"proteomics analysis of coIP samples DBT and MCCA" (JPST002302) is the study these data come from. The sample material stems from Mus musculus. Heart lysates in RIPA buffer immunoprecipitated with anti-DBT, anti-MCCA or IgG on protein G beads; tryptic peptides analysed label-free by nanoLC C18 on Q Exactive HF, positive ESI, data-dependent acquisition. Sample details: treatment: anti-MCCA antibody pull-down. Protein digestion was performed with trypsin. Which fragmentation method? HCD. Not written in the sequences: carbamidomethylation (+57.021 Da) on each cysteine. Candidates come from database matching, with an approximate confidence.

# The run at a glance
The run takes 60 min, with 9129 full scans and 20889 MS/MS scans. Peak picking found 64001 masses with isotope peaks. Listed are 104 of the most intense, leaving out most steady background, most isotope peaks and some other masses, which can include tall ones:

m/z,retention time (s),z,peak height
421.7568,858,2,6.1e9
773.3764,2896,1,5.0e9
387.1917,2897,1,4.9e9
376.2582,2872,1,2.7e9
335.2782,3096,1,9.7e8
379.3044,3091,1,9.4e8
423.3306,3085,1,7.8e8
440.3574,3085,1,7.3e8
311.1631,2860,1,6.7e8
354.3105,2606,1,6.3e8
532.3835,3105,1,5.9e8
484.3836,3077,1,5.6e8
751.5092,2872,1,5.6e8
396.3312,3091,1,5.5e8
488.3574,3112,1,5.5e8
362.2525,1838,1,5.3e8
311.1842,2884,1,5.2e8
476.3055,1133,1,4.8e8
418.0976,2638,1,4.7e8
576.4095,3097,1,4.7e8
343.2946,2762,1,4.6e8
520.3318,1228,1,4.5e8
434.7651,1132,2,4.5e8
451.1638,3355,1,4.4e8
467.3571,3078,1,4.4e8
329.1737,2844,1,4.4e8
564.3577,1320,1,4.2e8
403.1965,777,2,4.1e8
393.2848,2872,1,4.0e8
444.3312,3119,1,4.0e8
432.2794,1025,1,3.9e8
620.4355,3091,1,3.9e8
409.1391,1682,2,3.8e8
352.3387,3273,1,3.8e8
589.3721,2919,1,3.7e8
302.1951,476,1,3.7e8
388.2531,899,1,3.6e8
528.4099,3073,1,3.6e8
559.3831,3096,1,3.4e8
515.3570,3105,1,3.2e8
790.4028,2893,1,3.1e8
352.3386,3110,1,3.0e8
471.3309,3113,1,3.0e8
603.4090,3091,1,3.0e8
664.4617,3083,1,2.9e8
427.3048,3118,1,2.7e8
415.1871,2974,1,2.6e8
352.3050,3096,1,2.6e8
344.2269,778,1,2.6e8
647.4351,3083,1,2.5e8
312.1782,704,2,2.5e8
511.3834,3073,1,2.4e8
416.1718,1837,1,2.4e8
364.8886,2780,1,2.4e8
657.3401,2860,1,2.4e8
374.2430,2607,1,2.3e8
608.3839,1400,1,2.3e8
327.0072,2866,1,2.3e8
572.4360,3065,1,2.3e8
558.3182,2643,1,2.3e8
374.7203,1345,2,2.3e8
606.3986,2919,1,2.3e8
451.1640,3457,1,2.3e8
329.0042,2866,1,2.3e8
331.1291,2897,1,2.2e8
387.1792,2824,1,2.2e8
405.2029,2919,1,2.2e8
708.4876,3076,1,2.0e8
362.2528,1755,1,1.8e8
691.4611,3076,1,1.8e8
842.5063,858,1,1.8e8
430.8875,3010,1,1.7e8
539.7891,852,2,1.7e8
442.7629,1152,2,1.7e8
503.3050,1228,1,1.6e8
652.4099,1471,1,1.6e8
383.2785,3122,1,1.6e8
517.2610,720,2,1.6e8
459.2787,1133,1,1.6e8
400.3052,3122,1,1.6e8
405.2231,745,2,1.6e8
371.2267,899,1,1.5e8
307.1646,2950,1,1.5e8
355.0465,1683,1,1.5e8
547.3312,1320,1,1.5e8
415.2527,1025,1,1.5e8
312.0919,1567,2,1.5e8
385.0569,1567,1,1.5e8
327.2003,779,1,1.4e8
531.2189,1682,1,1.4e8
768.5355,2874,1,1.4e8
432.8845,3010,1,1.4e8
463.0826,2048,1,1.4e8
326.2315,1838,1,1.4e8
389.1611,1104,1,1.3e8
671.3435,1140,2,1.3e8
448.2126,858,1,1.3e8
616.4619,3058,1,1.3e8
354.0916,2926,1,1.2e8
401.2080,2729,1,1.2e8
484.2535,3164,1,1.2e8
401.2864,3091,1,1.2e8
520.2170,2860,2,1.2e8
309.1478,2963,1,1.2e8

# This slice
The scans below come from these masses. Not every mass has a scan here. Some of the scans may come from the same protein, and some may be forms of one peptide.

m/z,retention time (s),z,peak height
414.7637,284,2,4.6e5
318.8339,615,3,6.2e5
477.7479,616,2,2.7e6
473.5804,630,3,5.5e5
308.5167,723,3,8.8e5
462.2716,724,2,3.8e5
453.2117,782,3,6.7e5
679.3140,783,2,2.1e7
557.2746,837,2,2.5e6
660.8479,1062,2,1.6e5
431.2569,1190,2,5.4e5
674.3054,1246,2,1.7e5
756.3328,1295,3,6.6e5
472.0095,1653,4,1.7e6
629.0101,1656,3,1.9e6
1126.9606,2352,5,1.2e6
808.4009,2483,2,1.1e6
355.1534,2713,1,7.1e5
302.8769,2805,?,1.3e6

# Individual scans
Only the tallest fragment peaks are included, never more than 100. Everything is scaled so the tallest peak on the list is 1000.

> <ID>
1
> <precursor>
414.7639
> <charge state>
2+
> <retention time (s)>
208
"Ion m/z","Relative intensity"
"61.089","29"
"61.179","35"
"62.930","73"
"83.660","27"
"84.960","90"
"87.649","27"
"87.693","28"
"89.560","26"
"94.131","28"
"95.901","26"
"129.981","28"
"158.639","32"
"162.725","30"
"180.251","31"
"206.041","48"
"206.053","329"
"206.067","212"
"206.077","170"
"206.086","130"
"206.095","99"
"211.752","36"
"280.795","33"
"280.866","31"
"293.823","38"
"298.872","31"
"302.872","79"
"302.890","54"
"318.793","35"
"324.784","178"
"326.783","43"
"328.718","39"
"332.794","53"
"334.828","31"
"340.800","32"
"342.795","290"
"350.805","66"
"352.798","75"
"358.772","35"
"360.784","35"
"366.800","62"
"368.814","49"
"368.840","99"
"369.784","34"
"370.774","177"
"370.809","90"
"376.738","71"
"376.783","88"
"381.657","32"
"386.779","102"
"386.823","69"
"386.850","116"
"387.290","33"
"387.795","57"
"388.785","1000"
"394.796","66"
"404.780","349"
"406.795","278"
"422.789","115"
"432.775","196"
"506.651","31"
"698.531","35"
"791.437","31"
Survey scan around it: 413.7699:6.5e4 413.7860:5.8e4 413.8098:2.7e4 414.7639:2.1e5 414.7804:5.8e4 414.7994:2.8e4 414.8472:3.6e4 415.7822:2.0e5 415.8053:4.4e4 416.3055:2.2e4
Suggested sequence: no confident match

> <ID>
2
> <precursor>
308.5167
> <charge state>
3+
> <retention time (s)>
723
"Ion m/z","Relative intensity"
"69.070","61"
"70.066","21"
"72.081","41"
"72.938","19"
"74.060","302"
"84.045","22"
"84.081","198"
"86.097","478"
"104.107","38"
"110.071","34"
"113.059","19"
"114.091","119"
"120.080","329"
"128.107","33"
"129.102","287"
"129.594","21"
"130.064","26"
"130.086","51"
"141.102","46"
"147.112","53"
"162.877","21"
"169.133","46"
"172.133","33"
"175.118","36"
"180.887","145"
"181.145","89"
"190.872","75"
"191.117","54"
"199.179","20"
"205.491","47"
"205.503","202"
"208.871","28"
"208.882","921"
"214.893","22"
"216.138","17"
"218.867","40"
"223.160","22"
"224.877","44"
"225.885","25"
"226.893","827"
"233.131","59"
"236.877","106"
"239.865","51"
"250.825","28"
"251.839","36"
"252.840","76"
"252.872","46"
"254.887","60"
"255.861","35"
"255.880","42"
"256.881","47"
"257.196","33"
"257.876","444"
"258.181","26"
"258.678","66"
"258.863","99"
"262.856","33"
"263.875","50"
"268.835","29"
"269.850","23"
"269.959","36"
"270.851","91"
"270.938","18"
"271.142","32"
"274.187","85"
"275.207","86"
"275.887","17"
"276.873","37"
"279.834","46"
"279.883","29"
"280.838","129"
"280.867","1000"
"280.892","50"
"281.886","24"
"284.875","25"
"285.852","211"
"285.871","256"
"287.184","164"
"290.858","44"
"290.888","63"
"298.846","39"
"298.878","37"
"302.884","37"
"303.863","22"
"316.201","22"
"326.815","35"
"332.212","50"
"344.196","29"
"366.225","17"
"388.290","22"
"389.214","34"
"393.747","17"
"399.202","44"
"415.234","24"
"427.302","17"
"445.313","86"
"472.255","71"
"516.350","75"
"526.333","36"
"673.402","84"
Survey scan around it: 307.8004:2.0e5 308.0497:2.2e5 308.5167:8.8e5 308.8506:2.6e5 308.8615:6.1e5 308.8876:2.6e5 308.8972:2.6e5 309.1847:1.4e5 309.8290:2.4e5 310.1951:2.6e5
Suggested sequence: M(+15.99)IFAGIKK (0.99)
Source protein: Cytochrome c, somatic (Cycs, P62897) (or a close relative)
What each peak is: y1 = 147.112, y1++ = 74.060, y2 = 275.207, y3 = 388.290, y4 = 445.313, y4++ = 223.160, y5 = 516.350, y5++ = 258.678, y6++ = 332.212, b7++ = 389.214, y1-H2O = 129.102, y1-NH3 = 130.086, y2-H2O = 257.196, y2-NH3 = 258.181, y2-NH3++ = 129.594, y4-H2O = 427.302, b3-CH4SO = 344.196, b4-CH4SO = 415.234, b5-CH4SO = 472.255, a2 = 233.131, p-CH4SO+++ = 287.184, imm K-NH3 = 84.081, imm L/I = 86.097, imm F = 120.080

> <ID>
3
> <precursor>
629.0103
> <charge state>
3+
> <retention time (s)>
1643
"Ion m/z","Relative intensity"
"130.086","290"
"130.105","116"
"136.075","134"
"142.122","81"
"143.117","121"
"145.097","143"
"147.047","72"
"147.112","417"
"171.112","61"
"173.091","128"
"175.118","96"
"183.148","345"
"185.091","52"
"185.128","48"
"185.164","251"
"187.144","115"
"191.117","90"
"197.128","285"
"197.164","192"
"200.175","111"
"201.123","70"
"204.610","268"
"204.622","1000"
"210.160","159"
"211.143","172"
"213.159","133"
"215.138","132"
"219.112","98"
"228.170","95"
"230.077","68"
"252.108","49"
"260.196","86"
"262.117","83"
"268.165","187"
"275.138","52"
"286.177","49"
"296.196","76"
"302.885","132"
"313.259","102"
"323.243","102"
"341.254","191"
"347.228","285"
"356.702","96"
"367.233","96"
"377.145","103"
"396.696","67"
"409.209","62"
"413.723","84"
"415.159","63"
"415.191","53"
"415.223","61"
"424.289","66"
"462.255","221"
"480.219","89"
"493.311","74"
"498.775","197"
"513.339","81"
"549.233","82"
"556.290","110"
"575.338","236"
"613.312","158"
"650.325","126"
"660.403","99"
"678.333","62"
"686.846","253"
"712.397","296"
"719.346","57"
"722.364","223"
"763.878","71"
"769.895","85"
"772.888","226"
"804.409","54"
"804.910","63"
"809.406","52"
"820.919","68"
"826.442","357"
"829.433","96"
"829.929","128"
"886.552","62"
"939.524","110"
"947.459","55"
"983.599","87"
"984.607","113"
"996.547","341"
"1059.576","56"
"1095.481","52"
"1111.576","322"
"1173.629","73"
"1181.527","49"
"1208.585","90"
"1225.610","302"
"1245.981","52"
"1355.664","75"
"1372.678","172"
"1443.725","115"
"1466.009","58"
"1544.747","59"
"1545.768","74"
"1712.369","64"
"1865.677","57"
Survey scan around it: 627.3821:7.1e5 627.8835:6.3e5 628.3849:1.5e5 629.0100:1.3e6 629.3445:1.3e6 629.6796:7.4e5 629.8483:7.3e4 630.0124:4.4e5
Suggested sequence: KVITAFNDGLNHLDSLK (0.99)
Source protein: Hemoglobin subunit beta-1 (Hbb-b1, P02088) (or a close relative)
What each peak is: y1 = 147.112, y2 = 260.196, y3 = 347.228, y4 = 462.255, y5 = 575.338, y6 = 712.397, y6++ = 356.702, y7 = 826.442, y7++ = 413.723, y8 = 939.524, y9 = 996.547, y9++ = 498.775, y10 = 1111.576, y10++ = 556.290, y11 = 1225.610, y11++ = 613.312, y12 = 1372.678, y12++ = 686.846, y13 = 1443.725, y13++ = 722.364, y14 = 1544.747, y14++ = 772.888, y15++ = 829.433, b2 = 228.170, b3 = 341.254, b5 = 513.339, b6 = 660.403, b10 = 1059.576, b11 = 1173.629, b14++ = 769.895, y1-NH3 = 130.086, y7-NH3 = 809.406, y11-NH3 = 1208.585, y12-NH3 = 1355.664, y12-NH3++ = 678.333, y14-H2O++ = 763.878, y15-NH3++ = 820.919, b2-H2O = 210.160, b2-NH3 = 211.143, b3-H2O = 323.243, b4-H2O = 424.289, b15-H2O++ = 804.409, b15-NH3++ = 804.910, a2 = 200.175, a3 = 313.259, internal GL-CO = 143.117, internal TA-CO = 145.097, internal GL = 171.112, internal TA = 173.091, internal VI-CO = 185.164, internal IT-CO = 187.144, internal AF-CO = 191.117, internal IT-H2O = 197.128, internal SL = 201.123, internal VI = 213.159, internal IT = 215.138, internal AF = 219.112, internal ND = 230.077, internal NH = 252.108, internal FN = 262.117, internal ITA-H2O = 268.165, internal ITA = 286.177, internal FND = 377.145, internal NHLD = 480.219, y15++ 13C = 829.929

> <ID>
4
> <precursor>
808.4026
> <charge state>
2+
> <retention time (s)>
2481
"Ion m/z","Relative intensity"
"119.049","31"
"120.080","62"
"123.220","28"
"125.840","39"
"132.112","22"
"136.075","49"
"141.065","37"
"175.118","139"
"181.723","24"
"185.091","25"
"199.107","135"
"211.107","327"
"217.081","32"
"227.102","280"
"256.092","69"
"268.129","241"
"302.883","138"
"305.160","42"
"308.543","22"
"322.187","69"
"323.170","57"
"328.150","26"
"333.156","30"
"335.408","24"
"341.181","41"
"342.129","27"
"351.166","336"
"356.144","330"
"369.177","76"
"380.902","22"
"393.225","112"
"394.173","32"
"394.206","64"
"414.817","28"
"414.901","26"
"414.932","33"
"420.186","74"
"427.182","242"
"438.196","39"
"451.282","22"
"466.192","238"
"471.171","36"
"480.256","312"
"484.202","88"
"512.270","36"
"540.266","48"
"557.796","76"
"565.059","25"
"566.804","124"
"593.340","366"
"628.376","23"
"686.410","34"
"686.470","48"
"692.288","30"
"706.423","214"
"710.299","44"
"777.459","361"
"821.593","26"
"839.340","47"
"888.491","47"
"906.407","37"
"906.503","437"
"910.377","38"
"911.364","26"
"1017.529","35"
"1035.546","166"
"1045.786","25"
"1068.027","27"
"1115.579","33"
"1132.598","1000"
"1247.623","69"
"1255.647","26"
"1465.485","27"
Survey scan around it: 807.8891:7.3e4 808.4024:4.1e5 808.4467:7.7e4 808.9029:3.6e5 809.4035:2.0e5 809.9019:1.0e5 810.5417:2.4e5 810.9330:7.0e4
Suggested sequence: LN(-17.03)GTDPEEAILSAFR (0.75); alternatively something unlisted (0.25)
Source protein: Myosin regulatory light chain 2, atrial isoform (Myl7, Q9QVP4), if the peptide is right
What each peak is: y1 = 175.118, y2 = 322.187, y3 = 393.225, y4 = 480.256, y5 = 593.340, y6 = 706.423, y7 = 777.459, y8 = 906.503, y9 = 1035.546, y10 = 1132.598, y10++ = 566.804, y11 = 1247.623, b2 = 211.107, b3 = 268.129, b4 = 369.177, b5 = 484.202, b7 = 710.299, b8 = 839.340, b9 = 910.377, y2-NH3 = 305.160, y8-H2O = 888.491, y9-H2O = 1017.529, y10-NH3 = 1115.579, y10-H2O++ = 557.796, b4-H2O = 351.166, b5-H2O = 466.192, b7-H2O = 692.288, a4 = 341.181, internal PE-CO = 199.107, internal TD = 217.081, internal PE = 227.102, internal N(-17.03)GT = 256.092, internal DPE = 342.129, internal PEE = 356.144, internal PEEA = 427.182, internal DPEE = 471.171, internal PEEAI = 540.266, imm F = 120.080

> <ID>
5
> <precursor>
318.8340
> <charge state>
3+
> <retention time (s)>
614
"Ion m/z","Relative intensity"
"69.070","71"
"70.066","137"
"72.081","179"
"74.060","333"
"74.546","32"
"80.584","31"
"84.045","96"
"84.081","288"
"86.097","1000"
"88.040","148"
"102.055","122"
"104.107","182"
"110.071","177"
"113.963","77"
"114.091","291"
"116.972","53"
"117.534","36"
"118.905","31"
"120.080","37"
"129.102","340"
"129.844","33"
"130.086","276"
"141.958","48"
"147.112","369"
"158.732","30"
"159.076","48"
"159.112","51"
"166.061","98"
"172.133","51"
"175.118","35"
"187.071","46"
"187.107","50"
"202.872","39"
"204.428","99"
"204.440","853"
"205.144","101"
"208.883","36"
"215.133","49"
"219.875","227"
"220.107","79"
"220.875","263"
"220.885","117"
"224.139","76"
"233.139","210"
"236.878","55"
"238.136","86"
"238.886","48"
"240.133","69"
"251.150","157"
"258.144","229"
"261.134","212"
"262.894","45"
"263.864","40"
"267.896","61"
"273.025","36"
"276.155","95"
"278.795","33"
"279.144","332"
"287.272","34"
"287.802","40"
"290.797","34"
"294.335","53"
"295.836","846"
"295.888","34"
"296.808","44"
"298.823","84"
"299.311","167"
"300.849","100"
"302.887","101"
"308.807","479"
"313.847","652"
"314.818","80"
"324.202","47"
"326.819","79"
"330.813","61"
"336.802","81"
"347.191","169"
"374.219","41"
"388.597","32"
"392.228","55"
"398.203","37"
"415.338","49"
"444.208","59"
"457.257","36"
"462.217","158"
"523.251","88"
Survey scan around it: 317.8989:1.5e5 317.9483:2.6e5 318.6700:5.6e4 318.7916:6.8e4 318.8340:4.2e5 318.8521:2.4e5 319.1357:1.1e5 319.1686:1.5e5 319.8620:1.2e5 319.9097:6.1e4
Suggested sequence: (+42.01)-VHLTDAEK (0.98)
Source protein: Hemoglobin subunit beta-1 (Hbb-b1, P02088) (or a close relative)
What each peak is: y1 = 147.112, y1++ = 74.060, y2 = 276.155, y3 = 347.191, y4 = 462.217, b2 = 279.144, b3 = 392.228, y1-H2O = 129.102, y1-NH3 = 130.086, y2-H2O = 258.144, y4-H2O = 444.208, y7-H2O++ = 398.203, b2-H2O = 261.134, b3-H2O = 374.219, b4-H2O++ = 238.136, a1 = 114.091, a2 = 251.150, imm V = 72.081, imm E-H2O = 84.045, imm K-NH3 = 84.081, imm L/I = 86.097, imm D = 88.040, imm E = 102.055, imm H = 110.071

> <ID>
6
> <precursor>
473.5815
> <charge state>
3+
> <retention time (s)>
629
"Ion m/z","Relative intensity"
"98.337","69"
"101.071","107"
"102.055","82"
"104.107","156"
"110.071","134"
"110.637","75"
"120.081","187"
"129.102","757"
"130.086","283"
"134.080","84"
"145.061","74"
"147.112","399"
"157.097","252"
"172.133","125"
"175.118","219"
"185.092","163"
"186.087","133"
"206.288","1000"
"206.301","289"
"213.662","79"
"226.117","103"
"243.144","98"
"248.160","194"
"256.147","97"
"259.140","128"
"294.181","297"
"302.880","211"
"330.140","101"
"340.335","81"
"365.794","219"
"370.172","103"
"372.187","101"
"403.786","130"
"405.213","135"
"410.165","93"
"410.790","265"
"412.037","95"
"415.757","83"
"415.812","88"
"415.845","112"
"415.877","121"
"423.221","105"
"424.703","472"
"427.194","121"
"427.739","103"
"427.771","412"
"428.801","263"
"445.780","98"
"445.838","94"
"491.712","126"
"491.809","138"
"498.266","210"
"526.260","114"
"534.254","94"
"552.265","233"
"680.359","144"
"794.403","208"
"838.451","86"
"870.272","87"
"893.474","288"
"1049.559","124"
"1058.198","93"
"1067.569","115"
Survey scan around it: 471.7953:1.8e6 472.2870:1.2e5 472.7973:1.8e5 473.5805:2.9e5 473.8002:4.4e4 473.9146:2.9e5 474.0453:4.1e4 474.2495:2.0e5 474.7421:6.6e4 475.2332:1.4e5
Suggested sequence: PSGQGVVNKEEFK (0.99)
Source protein: Myosin regulatory light chain 2, atrial isoform (Myl7, Q9QVP4)
What each peak is: y1 = 147.112, y2 = 294.181, y3 = 423.221, y4 = 552.265, y5 = 680.359, y6 = 794.403, y7 = 893.474, y9 = 1049.559, b2 = 185.092, b4 = 370.172, b5 = 427.194, b6 = 526.260, y1-H2O = 129.102, y1-NH3 = 130.086, y3-H2O = 405.213, y4-H2O = 534.254, b5-NH3 = 410.165, a2 = 157.097, a6 = 498.266, internal SGQG = 330.140, internal NKE = 372.187, imm Q = 101.071, imm E = 102.055, imm F = 120.081

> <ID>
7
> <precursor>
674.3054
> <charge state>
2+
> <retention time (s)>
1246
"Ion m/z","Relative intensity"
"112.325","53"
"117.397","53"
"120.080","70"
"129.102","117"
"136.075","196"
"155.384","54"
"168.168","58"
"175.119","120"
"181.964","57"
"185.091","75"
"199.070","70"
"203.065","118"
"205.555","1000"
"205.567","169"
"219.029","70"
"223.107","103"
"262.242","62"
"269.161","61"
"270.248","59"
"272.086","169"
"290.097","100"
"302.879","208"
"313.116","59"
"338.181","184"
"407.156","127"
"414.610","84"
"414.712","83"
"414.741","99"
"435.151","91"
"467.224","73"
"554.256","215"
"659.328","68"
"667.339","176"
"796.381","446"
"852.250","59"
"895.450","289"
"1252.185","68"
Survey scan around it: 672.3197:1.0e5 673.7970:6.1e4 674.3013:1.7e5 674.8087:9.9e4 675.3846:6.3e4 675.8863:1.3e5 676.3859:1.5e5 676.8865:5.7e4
Suggested sequence: SDSYVELSEYR (0.99)
Source protein: Nuclear cap-binding protein subunit 2 (Ncbp2, Q9CQ49)
What each peak is: y1 = 175.119, y2 = 338.181, y3 = 467.224, y4 = 554.256, y5 = 667.339, y6 = 796.381, y7 = 895.450, b2 = 203.065, b3 = 290.097, b3-H2O = 272.086, b4-H2O = 435.151, imm Y = 136.075

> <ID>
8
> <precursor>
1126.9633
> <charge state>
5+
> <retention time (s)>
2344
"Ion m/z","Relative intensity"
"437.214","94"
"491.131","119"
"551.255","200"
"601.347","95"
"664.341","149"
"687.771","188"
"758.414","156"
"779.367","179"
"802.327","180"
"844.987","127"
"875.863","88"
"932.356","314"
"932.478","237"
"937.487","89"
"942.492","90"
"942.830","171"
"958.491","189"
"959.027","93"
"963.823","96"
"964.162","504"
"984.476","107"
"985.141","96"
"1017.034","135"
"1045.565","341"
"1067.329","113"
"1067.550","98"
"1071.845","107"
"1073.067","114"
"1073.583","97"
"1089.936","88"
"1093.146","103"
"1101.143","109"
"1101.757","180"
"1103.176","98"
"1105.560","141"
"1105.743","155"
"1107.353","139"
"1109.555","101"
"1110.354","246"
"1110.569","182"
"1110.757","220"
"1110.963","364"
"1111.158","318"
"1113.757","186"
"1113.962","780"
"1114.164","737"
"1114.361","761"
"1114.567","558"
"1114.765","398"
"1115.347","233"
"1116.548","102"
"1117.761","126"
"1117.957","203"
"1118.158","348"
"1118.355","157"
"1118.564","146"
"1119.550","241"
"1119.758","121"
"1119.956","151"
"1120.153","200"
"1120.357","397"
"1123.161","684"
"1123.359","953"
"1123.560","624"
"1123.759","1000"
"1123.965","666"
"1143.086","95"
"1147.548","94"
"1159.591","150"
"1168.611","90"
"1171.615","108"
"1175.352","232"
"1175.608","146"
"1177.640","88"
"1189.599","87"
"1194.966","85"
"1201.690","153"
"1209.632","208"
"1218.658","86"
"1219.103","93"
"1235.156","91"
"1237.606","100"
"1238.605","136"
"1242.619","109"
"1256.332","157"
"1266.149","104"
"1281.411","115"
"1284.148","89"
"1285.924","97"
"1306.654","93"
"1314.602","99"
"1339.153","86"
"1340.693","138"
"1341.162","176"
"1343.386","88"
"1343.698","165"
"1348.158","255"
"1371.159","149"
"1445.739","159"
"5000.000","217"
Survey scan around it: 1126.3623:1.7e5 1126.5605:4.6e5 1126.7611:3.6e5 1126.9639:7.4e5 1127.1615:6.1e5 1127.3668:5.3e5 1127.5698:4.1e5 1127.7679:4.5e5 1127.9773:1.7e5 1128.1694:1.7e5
Suggested sequence: none found

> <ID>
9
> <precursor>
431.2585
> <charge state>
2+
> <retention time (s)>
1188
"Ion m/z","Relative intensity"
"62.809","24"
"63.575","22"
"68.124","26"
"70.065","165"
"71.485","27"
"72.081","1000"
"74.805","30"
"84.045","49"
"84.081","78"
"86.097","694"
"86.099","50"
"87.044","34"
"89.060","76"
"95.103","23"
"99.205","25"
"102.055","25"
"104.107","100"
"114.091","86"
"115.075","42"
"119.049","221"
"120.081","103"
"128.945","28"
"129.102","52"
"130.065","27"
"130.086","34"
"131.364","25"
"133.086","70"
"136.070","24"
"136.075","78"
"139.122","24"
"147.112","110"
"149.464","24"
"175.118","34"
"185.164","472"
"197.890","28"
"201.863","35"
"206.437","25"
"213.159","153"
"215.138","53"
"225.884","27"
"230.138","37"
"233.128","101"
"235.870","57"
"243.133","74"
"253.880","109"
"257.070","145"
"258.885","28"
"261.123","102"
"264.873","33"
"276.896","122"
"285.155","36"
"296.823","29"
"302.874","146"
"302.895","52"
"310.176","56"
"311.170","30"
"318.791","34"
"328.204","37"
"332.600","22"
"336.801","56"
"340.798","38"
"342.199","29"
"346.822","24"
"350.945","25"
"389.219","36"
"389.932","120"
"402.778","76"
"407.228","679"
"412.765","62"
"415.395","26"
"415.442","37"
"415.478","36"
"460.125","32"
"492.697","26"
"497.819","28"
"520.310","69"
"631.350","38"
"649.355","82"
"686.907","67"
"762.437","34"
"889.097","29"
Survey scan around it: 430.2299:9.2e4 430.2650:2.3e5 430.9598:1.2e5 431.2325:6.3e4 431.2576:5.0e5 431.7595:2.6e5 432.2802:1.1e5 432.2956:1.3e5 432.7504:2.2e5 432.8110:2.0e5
Suggested sequence: IVEIPYK (0.98)
Source protein: Squamous cell carcinoma antigen 2 (Scca2, Q9Z2G2)
What each peak is: y1 = 147.112, y2 = 310.176, y3 = 407.228, y4 = 520.310, y5 = 649.355, b2 = 213.159, b3 = 342.199, y1-H2O = 129.102, y1-NH3 = 130.086, y3-H2O = 389.219, y5-H2O = 631.350, a2 = 185.164, internal EI-CO = 215.138, internal PY-CO = 233.128, internal EI = 243.133, internal PY = 261.123, imm P = 70.065, imm V = 72.081, imm E-H2O = 84.045, imm K-NH3 = 84.081, imm L/I = 86.097, imm E = 102.055, imm Y = 136.075

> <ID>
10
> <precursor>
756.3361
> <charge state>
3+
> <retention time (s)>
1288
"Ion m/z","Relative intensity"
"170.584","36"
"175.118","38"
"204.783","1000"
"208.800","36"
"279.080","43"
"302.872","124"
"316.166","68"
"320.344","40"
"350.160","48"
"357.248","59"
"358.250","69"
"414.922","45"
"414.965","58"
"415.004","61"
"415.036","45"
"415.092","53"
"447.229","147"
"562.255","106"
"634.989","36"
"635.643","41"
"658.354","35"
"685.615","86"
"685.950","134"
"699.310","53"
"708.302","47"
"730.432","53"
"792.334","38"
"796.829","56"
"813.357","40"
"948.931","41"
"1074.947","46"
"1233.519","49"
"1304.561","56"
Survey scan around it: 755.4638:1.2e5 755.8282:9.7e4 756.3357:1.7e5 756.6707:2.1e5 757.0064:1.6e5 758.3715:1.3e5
Suggested sequence: VIPAFM(+15.99)CQAGDFTNHN(+0.98)GTGGR (0.90)
Source protein: Peptidyl-prolyl cis-trans isomerase F, mitochondrial (Ppif, Q99KR7)
What each peak is: y1 = 175.118, y5 = 447.229, y6 = 562.255, y7 = 699.310, y7++ = 350.160, y8 = 813.357, y12 = 1233.519, y13 = 1304.561, y15++ = 796.829, y19+++ = 685.615, y14-NH3++ = 708.302, internal PAF = 316.166, y19+++ 13C = 685.950

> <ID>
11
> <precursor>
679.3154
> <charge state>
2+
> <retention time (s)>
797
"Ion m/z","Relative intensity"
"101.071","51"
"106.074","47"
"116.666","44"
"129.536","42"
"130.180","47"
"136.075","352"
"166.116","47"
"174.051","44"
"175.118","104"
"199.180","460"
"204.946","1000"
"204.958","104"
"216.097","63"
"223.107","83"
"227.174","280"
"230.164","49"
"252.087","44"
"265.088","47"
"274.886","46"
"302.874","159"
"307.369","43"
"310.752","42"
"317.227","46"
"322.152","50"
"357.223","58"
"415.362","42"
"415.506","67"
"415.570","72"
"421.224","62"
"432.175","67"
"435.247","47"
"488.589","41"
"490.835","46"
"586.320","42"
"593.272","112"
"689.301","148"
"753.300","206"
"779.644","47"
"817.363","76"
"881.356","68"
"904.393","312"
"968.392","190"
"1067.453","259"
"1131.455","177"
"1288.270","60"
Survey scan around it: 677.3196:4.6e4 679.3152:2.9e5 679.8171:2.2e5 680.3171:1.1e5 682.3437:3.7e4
Suggested sequence: ILYSQCGDVM(+15.99)R (0.99)
Source protein: Myosin light polypeptide 6 (Myl6, Q60605)
What each peak is: y1 = 175.118, y2 = 322.152, y3 = 421.224, y5 = 593.272, y6 = 753.300, y7 = 881.356, y8 = 968.392, y9 = 1131.455, b2 = 227.174, y3-CH4SO = 357.223, y6-CH4SO = 689.301, y7-CH4SO = 817.363, y7-H2O++ = 432.175, y8-CH4SO = 904.393, y9-CH4SO = 1067.453, a2 = 199.180, imm Q = 101.071, imm Y = 136.075

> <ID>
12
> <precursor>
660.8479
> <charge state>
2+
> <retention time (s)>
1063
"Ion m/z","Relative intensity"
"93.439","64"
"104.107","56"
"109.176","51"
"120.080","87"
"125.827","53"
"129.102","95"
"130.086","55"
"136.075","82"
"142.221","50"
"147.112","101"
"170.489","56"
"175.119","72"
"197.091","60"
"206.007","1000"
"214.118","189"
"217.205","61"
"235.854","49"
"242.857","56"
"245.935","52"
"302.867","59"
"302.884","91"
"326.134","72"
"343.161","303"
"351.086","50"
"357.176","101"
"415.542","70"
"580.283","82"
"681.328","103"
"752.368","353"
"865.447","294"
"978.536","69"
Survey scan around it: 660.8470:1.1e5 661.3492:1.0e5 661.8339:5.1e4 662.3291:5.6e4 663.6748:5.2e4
Suggested sequence: VNELIATGQYGR (0.99)
Source protein: Large ribosomal subunit protein bL21m (Mrpl21, Q9D1N9)
What each peak is: y1 = 175.119, y5 = 580.283, y6 = 681.328, y7 = 752.368, y8 = 865.447, y9 = 978.536, b2 = 214.118, b3 = 343.161, b2-NH3 = 197.091, b3-NH3 = 326.134, internal NEL = 357.176, imm Y = 136.075

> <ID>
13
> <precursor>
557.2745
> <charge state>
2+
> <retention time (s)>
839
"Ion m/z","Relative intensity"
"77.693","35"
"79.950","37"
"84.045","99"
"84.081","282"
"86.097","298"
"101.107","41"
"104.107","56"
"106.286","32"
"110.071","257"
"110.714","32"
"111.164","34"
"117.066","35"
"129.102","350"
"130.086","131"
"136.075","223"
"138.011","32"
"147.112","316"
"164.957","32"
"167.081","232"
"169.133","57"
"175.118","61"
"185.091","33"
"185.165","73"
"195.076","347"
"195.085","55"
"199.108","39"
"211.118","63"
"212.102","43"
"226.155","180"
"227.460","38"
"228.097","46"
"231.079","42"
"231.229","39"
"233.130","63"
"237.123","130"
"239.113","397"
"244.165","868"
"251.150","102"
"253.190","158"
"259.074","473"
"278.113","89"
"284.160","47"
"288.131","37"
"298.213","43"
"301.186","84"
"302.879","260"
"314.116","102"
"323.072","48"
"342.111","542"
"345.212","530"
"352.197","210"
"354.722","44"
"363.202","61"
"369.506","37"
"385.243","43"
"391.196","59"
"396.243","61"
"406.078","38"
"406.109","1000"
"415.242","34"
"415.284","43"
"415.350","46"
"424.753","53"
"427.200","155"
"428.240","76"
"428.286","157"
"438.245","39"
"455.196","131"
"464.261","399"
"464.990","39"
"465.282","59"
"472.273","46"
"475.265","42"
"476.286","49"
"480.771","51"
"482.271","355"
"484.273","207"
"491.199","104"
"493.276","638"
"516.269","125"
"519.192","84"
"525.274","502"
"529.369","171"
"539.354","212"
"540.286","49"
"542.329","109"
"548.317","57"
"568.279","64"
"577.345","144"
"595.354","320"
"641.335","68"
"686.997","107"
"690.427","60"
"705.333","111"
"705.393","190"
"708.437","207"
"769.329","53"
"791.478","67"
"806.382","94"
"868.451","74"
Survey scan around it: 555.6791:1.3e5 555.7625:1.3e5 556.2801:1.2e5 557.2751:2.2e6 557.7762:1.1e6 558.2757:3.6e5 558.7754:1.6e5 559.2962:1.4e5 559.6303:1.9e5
Suggested sequence: (-17.03)-QM(+15.99)M(+15.99)LIHTPK (0.99)
Source protein: ATP synthase F(0) complex subunit a (Mtatp6, P00848)
What each peak is: y1 = 147.112, y2 = 244.165, y3 = 345.212, y4 = 482.271, y5 = 595.354, y6 = 708.437, y6++ = 354.722, y7++ = 428.240, b2 = 259.074, b3 = 406.109, b4 = 519.192, b6 = 769.329, y1-H2O = 129.102, y1-NH3 = 130.086, y2-H2O = 226.155, y4-H2O = 464.261, y5-H2O = 577.345, y6-H2O = 690.427, y7-CH4SO = 791.478, y7-CH4SO++ = 396.243, b2-CH4SO = 195.076, b3-CH4SO = 342.111, b4-CH4SO = 455.196, b5-CH4SO = 568.279, b6-CH4SO = 705.333, b7-CH4SO = 806.382, a1 = 84.045, a2 = 231.079, a4 = 491.199, p-CH4SO++ = 525.274, internal IHT = 352.197, internal LIHT = 465.282, imm K-NH3 = 84.081, imm L/I = 86.097, imm K = 101.107, imm H = 110.071

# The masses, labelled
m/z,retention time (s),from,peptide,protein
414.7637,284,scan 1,no label,-
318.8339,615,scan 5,(+42.01)-VHLTDAEK,Hbb-b1 (or a close relative)
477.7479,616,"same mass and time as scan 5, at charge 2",(+42.01)-VHLTDAEK,Hbb-b1 (or a close relative)
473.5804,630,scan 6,PSGQGVVNKEEFK,Myl7
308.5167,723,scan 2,M(+15.99)IFAGIKK,Cycs (or a close relative)
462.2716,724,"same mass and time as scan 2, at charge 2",M(+15.99)IFAGIKK,Cycs (or a close relative)
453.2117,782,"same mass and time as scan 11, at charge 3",ILYSQCGDVM(+15.99)R,Myl6
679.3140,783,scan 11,ILYSQCGDVM(+15.99)R,Myl6
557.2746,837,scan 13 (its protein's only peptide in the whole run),(-17.03)-QM(+15.99)M(+15.99)LIHTPK,Mtatp6 (rests on one peptide)
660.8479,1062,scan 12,VNELIATGQYGR,Mrpl21
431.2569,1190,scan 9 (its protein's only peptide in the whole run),IVEIPYK,Scca2 (rests on one peptide)
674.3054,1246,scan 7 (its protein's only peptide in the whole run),SDSYVELSEYR,Ncbp2 (rests on one peptide)
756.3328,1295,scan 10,VIPAFM(+15.99)CQAGDFTNHN(+0.98)GTGGR,Ppif
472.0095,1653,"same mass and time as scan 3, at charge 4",KVITAFNDGLNHLDSLK,Hbb-b1 (or a close relative)
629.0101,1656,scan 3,KVITAFNDGLNHLDSLK,Hbb-b1 (or a close relative)
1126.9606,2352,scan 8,no label,-
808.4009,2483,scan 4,LN(-17.03)GTDPEEAILSAFR (uncertain),"Myl7, if the peptide is right"
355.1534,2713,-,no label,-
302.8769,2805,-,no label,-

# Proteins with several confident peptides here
- Scans 3 and 5: 2 peptides of Hemoglobin subunit beta-1 (Hbb-b1, P02088). These scans cover residues 2-9 and 67-83 of its 147 residues. 1 of the peptides could also come from a close relative.